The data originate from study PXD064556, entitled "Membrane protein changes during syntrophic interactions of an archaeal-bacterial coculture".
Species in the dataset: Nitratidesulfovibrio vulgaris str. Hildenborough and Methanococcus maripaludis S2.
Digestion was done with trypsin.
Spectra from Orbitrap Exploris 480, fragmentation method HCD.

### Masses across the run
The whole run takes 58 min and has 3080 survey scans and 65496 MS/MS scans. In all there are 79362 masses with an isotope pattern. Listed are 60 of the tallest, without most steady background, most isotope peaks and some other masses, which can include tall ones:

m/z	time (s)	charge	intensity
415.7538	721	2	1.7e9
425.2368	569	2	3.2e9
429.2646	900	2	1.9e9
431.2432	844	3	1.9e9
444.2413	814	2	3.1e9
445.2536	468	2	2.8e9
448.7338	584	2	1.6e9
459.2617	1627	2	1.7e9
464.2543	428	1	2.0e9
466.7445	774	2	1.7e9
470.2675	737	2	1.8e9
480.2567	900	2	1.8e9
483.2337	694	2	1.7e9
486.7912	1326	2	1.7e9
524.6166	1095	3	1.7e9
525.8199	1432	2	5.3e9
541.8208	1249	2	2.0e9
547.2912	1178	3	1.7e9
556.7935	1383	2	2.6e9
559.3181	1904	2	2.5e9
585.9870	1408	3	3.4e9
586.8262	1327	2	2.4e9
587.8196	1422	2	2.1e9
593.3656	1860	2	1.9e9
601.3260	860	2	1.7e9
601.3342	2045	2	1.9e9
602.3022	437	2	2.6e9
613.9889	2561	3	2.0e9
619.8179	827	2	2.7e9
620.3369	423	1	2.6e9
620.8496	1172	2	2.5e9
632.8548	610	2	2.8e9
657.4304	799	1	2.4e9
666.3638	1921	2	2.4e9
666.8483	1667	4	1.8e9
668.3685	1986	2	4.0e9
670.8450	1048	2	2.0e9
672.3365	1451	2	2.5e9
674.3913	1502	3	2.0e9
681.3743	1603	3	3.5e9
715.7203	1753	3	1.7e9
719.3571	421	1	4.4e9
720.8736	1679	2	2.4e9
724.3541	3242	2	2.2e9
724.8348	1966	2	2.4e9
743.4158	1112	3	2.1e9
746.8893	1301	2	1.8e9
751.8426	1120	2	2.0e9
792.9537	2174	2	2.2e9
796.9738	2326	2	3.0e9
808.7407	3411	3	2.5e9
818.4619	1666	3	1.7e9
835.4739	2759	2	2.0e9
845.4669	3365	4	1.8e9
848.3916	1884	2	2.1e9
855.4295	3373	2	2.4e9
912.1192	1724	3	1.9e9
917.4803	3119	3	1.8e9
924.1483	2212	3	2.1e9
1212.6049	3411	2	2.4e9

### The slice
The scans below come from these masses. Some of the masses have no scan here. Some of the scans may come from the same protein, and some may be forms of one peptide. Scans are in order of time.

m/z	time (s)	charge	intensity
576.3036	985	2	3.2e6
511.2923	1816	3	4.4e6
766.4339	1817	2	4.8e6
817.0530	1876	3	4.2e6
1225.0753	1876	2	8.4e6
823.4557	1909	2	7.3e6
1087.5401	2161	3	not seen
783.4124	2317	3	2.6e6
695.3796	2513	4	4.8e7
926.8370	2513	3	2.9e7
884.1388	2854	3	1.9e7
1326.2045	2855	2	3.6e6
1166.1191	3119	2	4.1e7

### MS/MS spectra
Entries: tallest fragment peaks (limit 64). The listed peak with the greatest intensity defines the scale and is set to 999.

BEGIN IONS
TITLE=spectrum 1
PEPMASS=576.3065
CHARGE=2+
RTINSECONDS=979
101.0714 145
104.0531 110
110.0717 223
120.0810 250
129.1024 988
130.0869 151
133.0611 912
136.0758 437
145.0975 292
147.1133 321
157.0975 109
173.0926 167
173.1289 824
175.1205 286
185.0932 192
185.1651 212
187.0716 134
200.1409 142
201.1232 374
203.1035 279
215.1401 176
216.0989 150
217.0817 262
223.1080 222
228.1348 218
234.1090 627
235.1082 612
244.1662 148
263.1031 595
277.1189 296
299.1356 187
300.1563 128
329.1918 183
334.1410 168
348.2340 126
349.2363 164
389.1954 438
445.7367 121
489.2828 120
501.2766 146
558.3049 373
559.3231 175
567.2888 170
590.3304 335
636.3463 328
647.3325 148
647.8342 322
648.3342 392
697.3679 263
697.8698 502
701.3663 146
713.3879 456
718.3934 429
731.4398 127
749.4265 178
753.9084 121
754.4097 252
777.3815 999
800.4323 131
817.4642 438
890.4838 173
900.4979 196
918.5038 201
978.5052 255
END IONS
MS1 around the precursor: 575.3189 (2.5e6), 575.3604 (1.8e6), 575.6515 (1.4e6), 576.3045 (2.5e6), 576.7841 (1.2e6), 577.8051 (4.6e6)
Explained peaks: 133.0611 (y1), 234.1090 (y2), 590.3304 (b5), 718.3934 (b6), 817.4642 (b7), 918.5038 (b8), 216.0989 (y2-H2O), 217.0817 (y2-NH3), 701.3663 (b6-NH3), 800.4323 (b7-NH3), 900.4979 (b8-H2O), 501.2766 (b9-H2O²⁺), 101.0714 (Imm-Q), 136.0758 (Imm-Y)
Possible sequences:
1. KYNALQVTTN (prob. 99%)
From: Methyl-accepting chemotaxis protein (MCP) (MMP0929, Q6LYQ9)

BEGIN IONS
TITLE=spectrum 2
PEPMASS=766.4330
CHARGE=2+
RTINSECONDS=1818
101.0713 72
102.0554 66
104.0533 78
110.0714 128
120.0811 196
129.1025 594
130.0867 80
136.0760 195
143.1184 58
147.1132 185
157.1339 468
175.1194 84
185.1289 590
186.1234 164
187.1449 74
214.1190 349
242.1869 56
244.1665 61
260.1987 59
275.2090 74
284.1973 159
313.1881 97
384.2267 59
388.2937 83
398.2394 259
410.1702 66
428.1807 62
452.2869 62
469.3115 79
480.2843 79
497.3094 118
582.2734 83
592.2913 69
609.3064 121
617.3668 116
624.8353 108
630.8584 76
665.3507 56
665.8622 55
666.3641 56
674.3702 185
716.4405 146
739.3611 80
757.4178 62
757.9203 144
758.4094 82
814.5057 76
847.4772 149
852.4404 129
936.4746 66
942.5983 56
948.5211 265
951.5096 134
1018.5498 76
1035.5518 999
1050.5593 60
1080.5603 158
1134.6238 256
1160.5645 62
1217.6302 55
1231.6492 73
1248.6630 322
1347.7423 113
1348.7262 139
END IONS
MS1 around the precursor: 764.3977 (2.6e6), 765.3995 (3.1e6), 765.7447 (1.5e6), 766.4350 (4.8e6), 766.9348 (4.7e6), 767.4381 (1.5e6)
Explained peaks: 147.1132 (y1), 275.2090 (y2), 388.2937 (y3), 617.3668 (y5), 847.4772 (y7), 948.5211 (y8), 1035.5518 (y9), 1134.6238 (y10), 1248.6630 (y11), 624.8353 (y11²⁺), 1347.7423 (y12), 674.3702 (y12²⁺), 185.1289 (b2), 284.1973 (b3), 398.2394 (b4), 497.3094 (b5), 129.1025 (y1-H2O), 130.0867 (y1-NH3), 1231.6492 (y11-NH3), 665.8622 (y12-NH3²⁺), 480.2843 (b5-NH3), 157.1339 (a2), 469.3115 (a5), 757.4178 (parent-H2O²⁺), 757.9203 (parent-NH3²⁺), 186.1234 (int VN-CO), 214.1190 (int VN), 242.1869 (int LK), 313.1881 (int VNV), 104.0533 (Imm-M), 666.3641 (y12-NH3²⁺+i)
Possible sequences:
1. AIVNVSTMVNDLKK (prob. 99%)
From: Methyl-accepting chemotaxis protein (MCP) (MMP0929, Q6LYQ9)

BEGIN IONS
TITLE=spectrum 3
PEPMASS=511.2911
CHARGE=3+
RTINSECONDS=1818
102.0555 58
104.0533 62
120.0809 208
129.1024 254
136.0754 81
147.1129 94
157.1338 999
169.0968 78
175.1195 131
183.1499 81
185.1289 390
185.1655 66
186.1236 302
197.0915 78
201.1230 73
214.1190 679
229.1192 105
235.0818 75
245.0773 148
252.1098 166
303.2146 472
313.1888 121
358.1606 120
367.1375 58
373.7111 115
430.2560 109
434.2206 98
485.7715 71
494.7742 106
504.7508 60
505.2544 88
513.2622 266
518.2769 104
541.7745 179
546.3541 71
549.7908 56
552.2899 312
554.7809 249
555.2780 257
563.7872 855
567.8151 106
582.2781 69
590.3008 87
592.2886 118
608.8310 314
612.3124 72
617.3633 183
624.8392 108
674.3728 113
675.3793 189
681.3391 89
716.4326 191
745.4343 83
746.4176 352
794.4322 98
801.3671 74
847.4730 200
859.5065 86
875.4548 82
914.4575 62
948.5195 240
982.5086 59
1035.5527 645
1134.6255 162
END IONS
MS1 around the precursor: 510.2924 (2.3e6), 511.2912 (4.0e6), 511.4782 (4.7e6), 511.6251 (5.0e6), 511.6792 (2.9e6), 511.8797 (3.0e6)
Same neutral mass as scan 2, in a different charge state and at about the same time. The peaks in common include scan 2's y1, y5, y7, y8, y9, y10, y11²⁺ and y12²⁺.
Explained peaks: 147.1129 (y1), 617.3633 (y5), 716.4326 (y6), 847.4730 (y7), 948.5195 (y8), 1035.5527 (y9), 518.2769 (y9²⁺), 1134.6255 (y10), 567.8151 (y10²⁺), 624.8392 (y11²⁺), 674.3728 (y12²⁺), 185.1289 (b2), 129.1024 (y1-H2O), 157.1338 (a2), 313.1888 (int VNV), 104.0533 (Imm-M)
Possible sequences:
1. AIVNVSTMVNDLKK (prob. 99%)
From: Methyl-accepting chemotaxis protein (MCP) (MMP0929, Q6LYQ9)

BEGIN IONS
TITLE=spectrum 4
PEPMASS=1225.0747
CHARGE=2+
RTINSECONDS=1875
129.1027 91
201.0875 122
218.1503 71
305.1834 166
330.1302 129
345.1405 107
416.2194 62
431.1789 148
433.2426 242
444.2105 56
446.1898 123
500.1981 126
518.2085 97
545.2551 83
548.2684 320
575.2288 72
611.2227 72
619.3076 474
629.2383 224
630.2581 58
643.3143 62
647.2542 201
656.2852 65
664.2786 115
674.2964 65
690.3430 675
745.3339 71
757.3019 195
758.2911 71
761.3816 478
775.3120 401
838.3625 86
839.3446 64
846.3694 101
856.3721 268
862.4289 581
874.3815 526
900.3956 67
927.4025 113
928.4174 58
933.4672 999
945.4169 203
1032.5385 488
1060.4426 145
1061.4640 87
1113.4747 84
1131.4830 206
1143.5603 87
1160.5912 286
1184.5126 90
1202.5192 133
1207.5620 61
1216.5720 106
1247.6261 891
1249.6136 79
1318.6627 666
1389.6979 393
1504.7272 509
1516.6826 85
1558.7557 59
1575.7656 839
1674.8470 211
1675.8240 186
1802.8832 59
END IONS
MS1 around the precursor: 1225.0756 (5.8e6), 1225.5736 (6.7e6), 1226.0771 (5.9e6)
Explained peaks: 218.1503 (y2), 305.1834 (y3), 433.2426 (y4), 548.2684 (y5), 619.3076 (y6), 690.3430 (y7), 761.3816 (y8), 862.4289 (y9), 933.4672 (y10), 1032.5385 (y11), 1160.5912 (y12), 1247.6261 (y13), 1318.6627 (y14), 1389.6979 (y15), 1504.7272 (y16), 1575.7656 (y17), 1674.8470 (y18), 1802.8832 (y19), 201.0875 (b2), 330.1302 (b3), 431.1789 (b4), 518.2085 (b5), 647.2542 (b6), 775.3120 (b7), 874.3815 (b8), 945.4169 (b9), 1060.4426 (b10), 1131.4830 (b11), 1202.5192 (b12), 1516.6826 (b15), 129.1027 (y1-H2O), 416.2194 (y4-NH3), 1143.5603 (y12-NH3), 500.1981 (b5-H2O), 629.2383 (b6-H2O), 757.3019 (b7-H2O), 758.2911 (b7-NH3), 856.3721 (b8-H2O), 927.4025 (b9-H2O), 1113.4747 (b11-H2O), 1184.5126 (b12-H2O), 345.1405 (int SEQ), 444.2105 (int SEQV), 446.1898 (int TSEQ)
Possible sequences:
1. AEETSEQVADAASQVATAAADQSAK (prob. 99%)
From: Methyl-accepting chemotaxis protein (MCP) (MMP0929, Q6LYQ9)

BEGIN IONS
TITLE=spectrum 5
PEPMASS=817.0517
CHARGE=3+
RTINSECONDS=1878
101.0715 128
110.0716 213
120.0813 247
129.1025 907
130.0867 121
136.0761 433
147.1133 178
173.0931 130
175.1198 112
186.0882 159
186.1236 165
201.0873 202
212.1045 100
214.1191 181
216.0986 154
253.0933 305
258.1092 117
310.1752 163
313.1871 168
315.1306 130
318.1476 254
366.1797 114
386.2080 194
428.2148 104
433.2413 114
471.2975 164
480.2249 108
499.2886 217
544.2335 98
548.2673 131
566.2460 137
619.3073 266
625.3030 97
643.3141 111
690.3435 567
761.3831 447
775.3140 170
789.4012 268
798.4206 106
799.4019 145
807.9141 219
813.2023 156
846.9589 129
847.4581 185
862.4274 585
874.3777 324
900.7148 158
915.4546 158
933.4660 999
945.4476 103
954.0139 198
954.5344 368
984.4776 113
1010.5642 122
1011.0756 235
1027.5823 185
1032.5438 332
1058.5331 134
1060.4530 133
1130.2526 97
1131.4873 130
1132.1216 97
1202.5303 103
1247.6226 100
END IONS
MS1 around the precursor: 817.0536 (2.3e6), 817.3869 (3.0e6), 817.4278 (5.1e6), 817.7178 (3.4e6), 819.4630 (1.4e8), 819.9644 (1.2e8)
The same neutral mass as scan 4, at another charge and at about the same time. Shared peaks include scan 4's y5, y6, y7, y8, y9, y10, y11 and y13.
Explained peaks: 147.1133 (y1), 433.2413 (y4), 548.2673 (y5), 619.3073 (y6), 690.3435 (y7), 761.3831 (y8), 862.4274 (y9), 933.4660 (y10), 1032.5438 (y11), 1247.6226 (y13), 201.0873 (b2), 775.3140 (b7), 874.3777 (b8), 1060.4530 (b10), 1131.4873 (b11), 1202.5303 (b12), 129.1025 (y1-H2O), 130.0867 (y1-NH3), 915.4546 (y10-H2O), 173.0931 (a2), 214.1191 (int AAA), 258.1092 (int ADA), 315.1306 (int ADQ), 428.2148 (int EQVA), 101.0715 (Imm-Q)
Possible sequences:
1. AEETSEQVADAASQVATAAADQSAK (prob. 99%)
From: Methyl-accepting chemotaxis protein (MCP) (MMP0929, Q6LYQ9)

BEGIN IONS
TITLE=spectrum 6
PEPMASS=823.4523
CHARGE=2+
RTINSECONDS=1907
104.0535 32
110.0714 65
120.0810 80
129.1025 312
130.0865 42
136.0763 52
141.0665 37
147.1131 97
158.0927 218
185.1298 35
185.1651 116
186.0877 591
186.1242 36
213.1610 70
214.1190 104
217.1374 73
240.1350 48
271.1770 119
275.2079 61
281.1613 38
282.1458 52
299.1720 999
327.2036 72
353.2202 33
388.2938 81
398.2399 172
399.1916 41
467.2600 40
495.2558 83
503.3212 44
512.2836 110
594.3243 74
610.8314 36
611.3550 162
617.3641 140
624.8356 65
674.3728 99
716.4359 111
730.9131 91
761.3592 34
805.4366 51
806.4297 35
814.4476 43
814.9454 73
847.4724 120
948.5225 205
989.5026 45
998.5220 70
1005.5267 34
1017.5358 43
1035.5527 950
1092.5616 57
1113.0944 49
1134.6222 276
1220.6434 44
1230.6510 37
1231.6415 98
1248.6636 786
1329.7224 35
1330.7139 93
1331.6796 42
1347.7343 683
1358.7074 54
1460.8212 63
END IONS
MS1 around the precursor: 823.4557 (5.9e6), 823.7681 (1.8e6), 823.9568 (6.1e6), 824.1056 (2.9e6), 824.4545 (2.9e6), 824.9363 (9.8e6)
Against scan 3, the neutral mass is about 114.04 Da heavier. The peaks in common include scan 3's y5, y6, y7, y8, y9, y10, y11²⁺ and y12²⁺. Shifted by that mass: that scan's b2 to 299.1720 (b3 here).
Explained peaks: 147.1131 (y1), 275.2079 (y2), 388.2938 (y3), 503.3212 (y4), 617.3641 (y5), 716.4359 (y6), 847.4724 (y7), 948.5225 (y8), 1035.5527 (y9), 1134.6222 (y10), 1248.6636 (y11), 624.8356 (y11²⁺), 1347.7343 (y12), 674.3728 (y12²⁺), 1460.8212 (y13), 730.9131 (y13²⁺), 186.0877 (b2), 299.1720 (b3), 398.2399 (b4), 512.2836 (b5), 611.3550 (b6), 129.1025 (y1-H2O), 130.0865 (y1-NH3), 1017.5358 (y9-H2O), 1230.6510 (y11-H2O), 1231.6415 (y11-NH3), 1329.7224 (y12-H2O), 1330.7139 (y12-NH3), 281.1613 (b3-H2O), 282.1458 (b3-NH3), 495.2558 (b5-NH3), 594.3243 (b6-NH3), 158.0927 (a2), 271.1770 (a3), 814.4476 (parent-H2O²⁺), 814.9454 (parent-NH3²⁺), 185.1298 (int AI), 185.1651 (int IV-CO), 186.1242 (int VN-CO), 213.1610 (int IV), 214.1190 (int VN), 327.2036 (int IVN), 104.0535 (Imm-M)
Possible sequences:
1. NAIVNVSTMVNDLKK (prob. 99%)
From: Methyl-accepting chemotaxis protein (MCP) (MMP0929, Q6LYQ9)

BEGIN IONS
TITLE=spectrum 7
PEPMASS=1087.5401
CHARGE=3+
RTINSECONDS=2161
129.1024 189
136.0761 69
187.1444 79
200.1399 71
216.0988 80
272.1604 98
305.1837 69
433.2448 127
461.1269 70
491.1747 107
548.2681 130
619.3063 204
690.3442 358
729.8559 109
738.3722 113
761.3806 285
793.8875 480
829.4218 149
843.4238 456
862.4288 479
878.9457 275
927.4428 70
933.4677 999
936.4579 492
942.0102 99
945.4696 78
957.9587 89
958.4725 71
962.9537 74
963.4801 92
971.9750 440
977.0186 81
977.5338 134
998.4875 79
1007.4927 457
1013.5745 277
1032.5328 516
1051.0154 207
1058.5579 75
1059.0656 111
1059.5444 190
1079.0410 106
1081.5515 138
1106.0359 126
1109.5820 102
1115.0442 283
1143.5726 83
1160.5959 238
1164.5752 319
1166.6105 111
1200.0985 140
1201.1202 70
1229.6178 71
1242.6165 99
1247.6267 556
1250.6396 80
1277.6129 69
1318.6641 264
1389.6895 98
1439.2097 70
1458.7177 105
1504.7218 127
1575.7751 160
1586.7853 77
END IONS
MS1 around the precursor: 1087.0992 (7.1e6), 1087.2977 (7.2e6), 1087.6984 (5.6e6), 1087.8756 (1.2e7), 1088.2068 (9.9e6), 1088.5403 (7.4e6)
Against scan 4, the neutral mass is about 811.46 Da heavier. The peaks in common include scan 4's y10, y11, y12, y13, y14, y15, y16 and y17. Moved by the same mass: scan 4's b6 to 1458.7177 (b13 here), b7 to 1586.7853 (b14 here).
Explained peaks: 305.1837 (y3), 433.2448 (y4), 548.2681 (y5), 619.3063 (y6), 690.3442 (y7), 761.3806 (y8), 862.4288 (y9), 933.4677 (y10), 1032.5328 (y11), 1160.5959 (y12), 1247.6267 (y13), 1318.6641 (y14), 1389.6895 (y15), 1504.7218 (y16), 1575.7751 (y17), 200.1399 (b2), 1458.7177 (b13), 729.8559 (b13²⁺), 1586.7853 (b14), 793.8875 (b14²⁺), 843.4238 (b15²⁺), 878.9457 (b16²⁺), 936.4579 (b17²⁺), 971.9750 (b18²⁺), 1007.4927 (b19²⁺), 1051.0154 (b20²⁺), 1115.0442 (b21²⁺), 1164.5752 (b22²⁺), 1200.0985 (b23²⁺), 129.1024 (y1-H2O), 1143.5726 (y12-NH3), 1229.6178 (y13-H2O), 957.9587 (y20-NH3²⁺), 927.4428 (b17-H2O²⁺), 998.4875 (b19-H2O²⁺), 1106.0359 (b21-H2O²⁺), 1277.6129 (b25-NH3²⁺), 216.0988 (int SQ), 272.1604 (int VAT)
Possible sequences:
1. AKEDLVRAEETSEQVADAASQVATAAADQSAK (prob. 99%)
From: Methyl-accepting chemotaxis protein (MCP) (MMP0929, Q6LYQ9)

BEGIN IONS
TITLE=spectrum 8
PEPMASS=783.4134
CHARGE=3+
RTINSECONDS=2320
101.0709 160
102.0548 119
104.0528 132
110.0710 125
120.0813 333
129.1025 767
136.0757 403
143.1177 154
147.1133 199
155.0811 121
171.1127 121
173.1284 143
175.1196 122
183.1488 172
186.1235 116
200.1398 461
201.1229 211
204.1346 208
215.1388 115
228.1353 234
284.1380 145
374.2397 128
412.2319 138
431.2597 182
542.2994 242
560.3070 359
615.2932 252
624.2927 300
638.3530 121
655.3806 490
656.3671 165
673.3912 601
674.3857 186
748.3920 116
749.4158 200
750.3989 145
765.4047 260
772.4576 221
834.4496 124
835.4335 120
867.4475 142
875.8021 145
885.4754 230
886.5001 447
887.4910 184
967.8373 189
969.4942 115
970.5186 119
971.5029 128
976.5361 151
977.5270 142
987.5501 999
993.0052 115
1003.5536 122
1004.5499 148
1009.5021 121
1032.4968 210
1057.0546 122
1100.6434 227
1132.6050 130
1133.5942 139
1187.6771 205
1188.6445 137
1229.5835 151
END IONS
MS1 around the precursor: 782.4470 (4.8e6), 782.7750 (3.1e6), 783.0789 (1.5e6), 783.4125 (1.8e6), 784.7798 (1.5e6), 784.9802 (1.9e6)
Explained peaks: 147.1133 (y1), 204.1346 (y2), 431.2597 (y4), 560.3070 (y5), 673.3912 (y6), 772.4576 (y7), 886.5001 (y8), 987.5501 (y9), 1100.6434 (y10), 1187.6771 (y11), 542.2994 (b5), 655.3806 (b6), 885.4754 (b8), 1032.4968 (b9), 624.2927 (b11²⁺), 129.1025 (y1-H2O), 186.1235 (y2-H2O), 656.3671 (y6-NH3), 970.5186 (y9-NH3), 638.3530 (b6-NH3), 867.4475 (b8-H2O), 1229.5835 (b11-H2O), 615.2932 (b11-H2O²⁺), 143.1177 (int LG-CO), 171.1127 (int LG), 173.1284 (int SI-CO), 200.1398 (int NL-CO), 201.1229 (int SI), 215.1388 (int IT), 228.1353 (int NL), 101.0709 (Imm-Q), 102.0548 (Imm-E), 104.0528 (Imm-M)
Possible sequences:
1. KVENAIETM(+15.99)QSITNVIENLGK selected as M+1 (prob. 99%)
From: Methyl-accepting chemotaxis protein (MCP) (MMP0929, Q6LYQ9)

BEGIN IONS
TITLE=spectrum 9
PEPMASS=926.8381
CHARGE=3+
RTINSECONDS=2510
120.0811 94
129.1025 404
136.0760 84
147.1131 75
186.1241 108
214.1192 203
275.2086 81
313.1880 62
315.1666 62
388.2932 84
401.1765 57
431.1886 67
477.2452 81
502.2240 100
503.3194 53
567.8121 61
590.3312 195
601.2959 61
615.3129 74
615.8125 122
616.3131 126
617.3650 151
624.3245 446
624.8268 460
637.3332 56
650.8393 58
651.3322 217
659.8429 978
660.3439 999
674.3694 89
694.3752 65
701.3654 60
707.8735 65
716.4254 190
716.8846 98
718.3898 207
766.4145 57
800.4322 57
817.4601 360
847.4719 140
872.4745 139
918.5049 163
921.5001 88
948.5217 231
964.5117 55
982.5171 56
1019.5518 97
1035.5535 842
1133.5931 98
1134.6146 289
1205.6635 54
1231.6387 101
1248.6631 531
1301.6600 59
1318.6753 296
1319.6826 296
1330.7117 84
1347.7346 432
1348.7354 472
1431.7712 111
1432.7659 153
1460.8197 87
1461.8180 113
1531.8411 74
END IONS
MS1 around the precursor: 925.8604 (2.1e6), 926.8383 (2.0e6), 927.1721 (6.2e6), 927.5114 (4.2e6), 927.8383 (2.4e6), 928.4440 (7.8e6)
Relative to scan 6, this peptide measures about 1132.60 Da heavier. Shared peaks include that scan's y7, y8, y9, y10, y11, y12, y12²⁺ and y13. Moved by the same mass: scan 6's b2 to 1318.6753 (b12 here), b3 to 1431.7712 (b13 here).
Explained peaks: 147.1131 (y1), 275.2086 (y2), 388.2932 (y3), 503.3194 (y4), 617.3650 (y5), 716.4254 (y6), 847.4719 (y7), 948.5217 (y8), 1035.5535 (y9), 1134.6146 (y10), 567.8121 (y10²⁺), 1248.6631 (y11), 1347.7346 (y12), 674.3694 (y12²⁺), 1460.8197 (y13), 1531.8411 (y14), 477.2452 (b4), 590.3312 (b5), 718.3898 (b6), 817.4601 (b7), 918.5049 (b8), 1019.5518 (b9), 1133.5931 (b10), 624.3245 (b11²⁺), 1318.6753 (b12), 659.8429 (b12²⁺), 1431.7712 (b13), 872.4745 (b16²⁺), 129.1025 (y1-H2O), 1231.6387 (y11-NH3), 1330.7117 (y12-NH3), 701.3654 (b6-NH3), 800.4322 (b7-NH3), 615.3129 (b11-H2O²⁺), 615.8125 (b11-NH3²⁺), 1301.6600 (b12-NH3), 650.8393 (b12-H2O²⁺), 651.3322 (b12-NH3²⁺), 707.8735 (b13-NH3²⁺), 186.1241 (int VN-CO), 214.1192 (int VN), 313.1880 (int ALQ), 401.1765 (int TNNA), 431.1886 (int TTNN), 136.0760 (Imm-Y), 616.3131 (b11-NH3²⁺+i), 624.8268 (b11²⁺+i), 660.3439 (b12²⁺+i), 1319.6826 (b12+i), 1348.7354 (y12+i), 1432.7659 (b13+i), 1461.8180 (y13+i)
Possible sequences:
1. KYNALQVTTNNAIVNVSTMVNDLKK (prob. 99%)
From: Methyl-accepting chemotaxis protein (MCP) (MMP0929, Q6LYQ9)

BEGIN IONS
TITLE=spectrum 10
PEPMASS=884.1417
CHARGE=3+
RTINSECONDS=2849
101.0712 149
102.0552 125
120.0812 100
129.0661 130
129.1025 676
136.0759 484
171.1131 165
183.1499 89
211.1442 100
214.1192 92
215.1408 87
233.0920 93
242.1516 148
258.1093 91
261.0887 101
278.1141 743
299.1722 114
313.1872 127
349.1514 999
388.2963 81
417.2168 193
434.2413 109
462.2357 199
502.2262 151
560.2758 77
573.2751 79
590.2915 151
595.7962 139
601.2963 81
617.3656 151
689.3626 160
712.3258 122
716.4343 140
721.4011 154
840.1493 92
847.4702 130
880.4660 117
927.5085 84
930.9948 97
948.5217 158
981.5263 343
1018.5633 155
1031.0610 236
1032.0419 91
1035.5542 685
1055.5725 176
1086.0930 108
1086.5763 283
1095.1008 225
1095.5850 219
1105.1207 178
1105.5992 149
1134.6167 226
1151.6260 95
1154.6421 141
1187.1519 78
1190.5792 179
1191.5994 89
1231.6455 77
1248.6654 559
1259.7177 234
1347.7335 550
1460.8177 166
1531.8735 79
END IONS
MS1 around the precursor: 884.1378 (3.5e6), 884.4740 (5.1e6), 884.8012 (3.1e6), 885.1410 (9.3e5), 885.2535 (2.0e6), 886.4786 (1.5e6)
Relative to scan 9, the neutral mass is about 128.09 Da lighter. The peaks in common include that scan's y7, y8, y9, y10, y11, y12, y13 and y14. Moved by the same mass: that scan's b4 to 349.1514 (b3 here), b5 to 462.2357 (b4 here), b6 to 590.2915 (b5 here), b7 to 689.3626 (b6 here), b12 to 1190.5792 (b11 here).
Explained peaks: 388.2963 (y3), 617.3656 (y5), 716.4343 (y6), 847.4702 (y7), 948.5217 (y8), 1035.5542 (y9), 1134.6167 (y10), 1248.6654 (y11), 1347.7335 (y12), 1460.8177 (y13), 1531.8735 (y14), 880.4660 (y16²⁺), 930.9948 (y17²⁺), 981.5263 (y18²⁺), 1031.0610 (y19²⁺), 1095.1008 (y20²⁺), 1151.6260 (y21²⁺), 1187.1519 (y22²⁺), 278.1141 (b2), 349.1514 (b3), 462.2357 (b4), 590.2915 (b5), 689.3626 (b6), 1190.5792 (b11), 129.1025 (y1-H2O), 1231.6455 (y11-NH3), 1086.0930 (y20-H2O²⁺), 1086.5763 (y20-NH3²⁺), 261.0887 (b2-NH3), 573.2751 (b5-NH3), 434.2413 (a4), 214.1192 (int VN), 242.1516 (int LQ), 299.1722 (int NAL), 313.1872 (int ALQ), 101.0712 (Imm-Q), 136.0759 (Imm-Y)
Possible sequences:
1. YNALQVTTNNAIVNVSTMVNDLKK (prob. 99%)
From: Methyl-accepting chemotaxis protein (MCP) (MMP0929, Q6LYQ9)

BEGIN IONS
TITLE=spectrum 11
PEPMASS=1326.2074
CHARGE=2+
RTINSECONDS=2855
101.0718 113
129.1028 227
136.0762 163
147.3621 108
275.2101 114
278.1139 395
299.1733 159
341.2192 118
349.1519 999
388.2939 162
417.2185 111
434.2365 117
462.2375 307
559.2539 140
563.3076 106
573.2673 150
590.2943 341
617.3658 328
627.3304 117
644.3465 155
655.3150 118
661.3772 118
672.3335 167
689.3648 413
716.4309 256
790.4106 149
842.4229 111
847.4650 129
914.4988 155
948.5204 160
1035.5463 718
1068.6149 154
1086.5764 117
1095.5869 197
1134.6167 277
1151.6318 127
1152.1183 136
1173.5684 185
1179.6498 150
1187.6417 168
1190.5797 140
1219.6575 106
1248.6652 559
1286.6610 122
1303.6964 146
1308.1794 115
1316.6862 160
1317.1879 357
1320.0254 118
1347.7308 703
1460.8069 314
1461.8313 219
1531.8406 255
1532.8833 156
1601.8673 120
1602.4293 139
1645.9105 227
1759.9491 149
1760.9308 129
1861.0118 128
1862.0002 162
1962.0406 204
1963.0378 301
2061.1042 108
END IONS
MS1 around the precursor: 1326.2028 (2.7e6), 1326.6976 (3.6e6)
Explained peaks: 275.2101 (y2), 388.2939 (y3), 617.3658 (y5), 716.4309 (y6), 847.4650 (y7), 948.5204 (y8), 1035.5463 (y9), 1134.6167 (y10), 1248.6652 (y11), 1347.7308 (y12), 1460.8069 (y13), 1531.8406 (y14), 1645.9105 (y15), 1759.9491 (y16), 1861.0118 (y17), 1962.0406 (y18), 2061.1042 (y19), 1151.6318 (y21²⁺), 278.1139 (b2), 349.1519 (b3), 462.2375 (b4), 590.2943 (b5), 689.3648 (b6), 790.4106 (b7), 1190.5797 (b11), 129.1028 (y1-H2O), 1086.5764 (y20-NH3²⁺), 573.2673 (b5-NH3), 672.3335 (b6-NH3), 1173.5684 (b11-NH3), 1286.6610 (b12-NH3), 1316.6862 (parent-H2O²⁺), 1317.1879 (parent-NH3²⁺), 299.1733 (int NAL), 341.2192 (int LQV), 101.0718 (Imm-Q), 136.0762 (Imm-Y), 1862.0002 (y17+i), 1963.0378 (y18+i)
Possible sequences:
1. YNALQVTTNNAIVNVSTMVNDLKK selected as M+1 (prob. 99%)
From: Methyl-accepting chemotaxis protein (MCP) (MMP0929, Q6LYQ9)

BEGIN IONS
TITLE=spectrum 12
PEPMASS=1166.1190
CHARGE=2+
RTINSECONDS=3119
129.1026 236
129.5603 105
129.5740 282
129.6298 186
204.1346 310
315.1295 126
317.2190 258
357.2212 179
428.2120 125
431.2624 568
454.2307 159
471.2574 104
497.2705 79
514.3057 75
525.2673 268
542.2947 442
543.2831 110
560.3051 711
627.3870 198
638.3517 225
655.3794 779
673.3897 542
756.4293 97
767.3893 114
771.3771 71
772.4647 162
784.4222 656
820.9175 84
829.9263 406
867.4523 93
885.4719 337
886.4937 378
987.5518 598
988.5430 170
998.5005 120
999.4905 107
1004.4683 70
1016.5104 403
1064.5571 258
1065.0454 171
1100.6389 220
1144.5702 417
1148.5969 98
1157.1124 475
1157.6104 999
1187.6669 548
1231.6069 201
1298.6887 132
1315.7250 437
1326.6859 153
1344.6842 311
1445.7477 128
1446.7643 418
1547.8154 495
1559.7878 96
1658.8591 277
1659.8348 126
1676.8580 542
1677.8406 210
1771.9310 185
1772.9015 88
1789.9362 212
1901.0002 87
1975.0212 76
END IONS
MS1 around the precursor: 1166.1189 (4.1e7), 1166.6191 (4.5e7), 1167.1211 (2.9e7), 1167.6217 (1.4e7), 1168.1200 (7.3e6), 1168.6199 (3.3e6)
Explained peaks: 204.1346 (y2), 317.2190 (y3), 431.2624 (y4), 560.3051 (y5), 673.3897 (y6), 772.4647 (y7), 886.4937 (y8), 987.5518 (y9), 1100.6389 (y10), 1187.6669 (y11), 1315.7250 (y12), 1446.7643 (y13), 1547.8154 (y14), 1676.8580 (y15), 1789.9362 (y16), 1975.0212 (y18), 471.2574 (b4), 542.2947 (b5), 655.3794 (b6), 784.4222 (b7), 885.4719 (b8), 1016.5104 (b9), 1144.5702 (b10), 1231.6069 (b11), 1344.6842 (b12), 1445.7477 (b13), 1559.7878 (b14), 1658.8591 (b15), 829.9263 (b15²⁺), 1771.9310 (b16), 1064.5571 (b19²⁺), 129.1026 (y1-H2O), 543.2831 (y5-NH3), 1298.6887 (y12-NH3), 1659.8348 (y15-NH3), 1772.9015 (y16-NH3), 454.2307 (b4-NH3), 525.2673 (b5-NH3), 638.3517 (b6-NH3), 767.3893 (b7-NH3), 867.4523 (b8-H2O), 998.5005 (b9-H2O), 999.4905 (b9-NH3), 1326.6859 (b12-H2O), 820.9175 (b15-H2O²⁺), 627.3870 (a6), 756.4293 (a7), 1157.1124 (parent-H2O²⁺), 1157.6104 (parent-NH3²⁺), 315.1295 (int ENA), 428.2120 (int ENAI)
Possible sequences:
1. KVENAIETMQSITNVIENLGK (prob. 99%)
From: Methyl-accepting chemotaxis protein (MCP) (MMP0929, Q6LYQ9)

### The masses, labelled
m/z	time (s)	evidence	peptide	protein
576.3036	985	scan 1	KYNALQVTTN	Methyl-accepting chemotaxis protein (MCP) (Q6LYQ9)
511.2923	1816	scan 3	AIVNVSTMVNDLKK	Methyl-accepting chemotaxis protein (MCP) (Q6LYQ9)
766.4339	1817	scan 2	AIVNVSTMVNDLKK	Methyl-accepting chemotaxis protein (MCP) (Q6LYQ9)
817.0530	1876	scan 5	AEETSEQVADAASQVATAAADQSAK	Methyl-accepting chemotaxis protein (MCP) (Q6LYQ9)
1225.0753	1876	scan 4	AEETSEQVADAASQVATAAADQSAK	Methyl-accepting chemotaxis protein (MCP) (Q6LYQ9)
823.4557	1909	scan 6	NAIVNVSTMVNDLKK	Methyl-accepting chemotaxis protein (MCP) (Q6LYQ9)
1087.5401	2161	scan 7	AKEDLVRAEETSEQVADAASQVATAAADQSAK	Methyl-accepting chemotaxis protein (MCP) (Q6LYQ9)
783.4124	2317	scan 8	KVENAIETM(+15.99)QSITNVIENLGK selected as M+1	Methyl-accepting chemotaxis protein (MCP) (Q6LYQ9)
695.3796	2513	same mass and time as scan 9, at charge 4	KYNALQVTTNNAIVNVSTMVNDLKK	Methyl-accepting chemotaxis protein (MCP) (Q6LYQ9)
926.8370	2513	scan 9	KYNALQVTTNNAIVNVSTMVNDLKK	Methyl-accepting chemotaxis protein (MCP) (Q6LYQ9)
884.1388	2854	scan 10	YNALQVTTNNAIVNVSTMVNDLKK	Methyl-accepting chemotaxis protein (MCP) (Q6LYQ9)
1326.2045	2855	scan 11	YNALQVTTNNAIVNVSTMVNDLKK selected as M+1	Methyl-accepting chemotaxis protein (MCP) (Q6LYQ9)
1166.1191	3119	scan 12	KVENAIETMQSITNVIENLGK	Methyl-accepting chemotaxis protein (MCP) (Q6LYQ9)

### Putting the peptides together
- Scans 1, 2, 3, 4, 5, 6, 7, 8, 9, 10, 11 and 12: 8 peptides of Methyl-accepting chemotaxis protein (MCP) (MMP0929, Q6LYQ9). These scans cover residues 153-177, 189-220 and 262-282 of its 479 residues.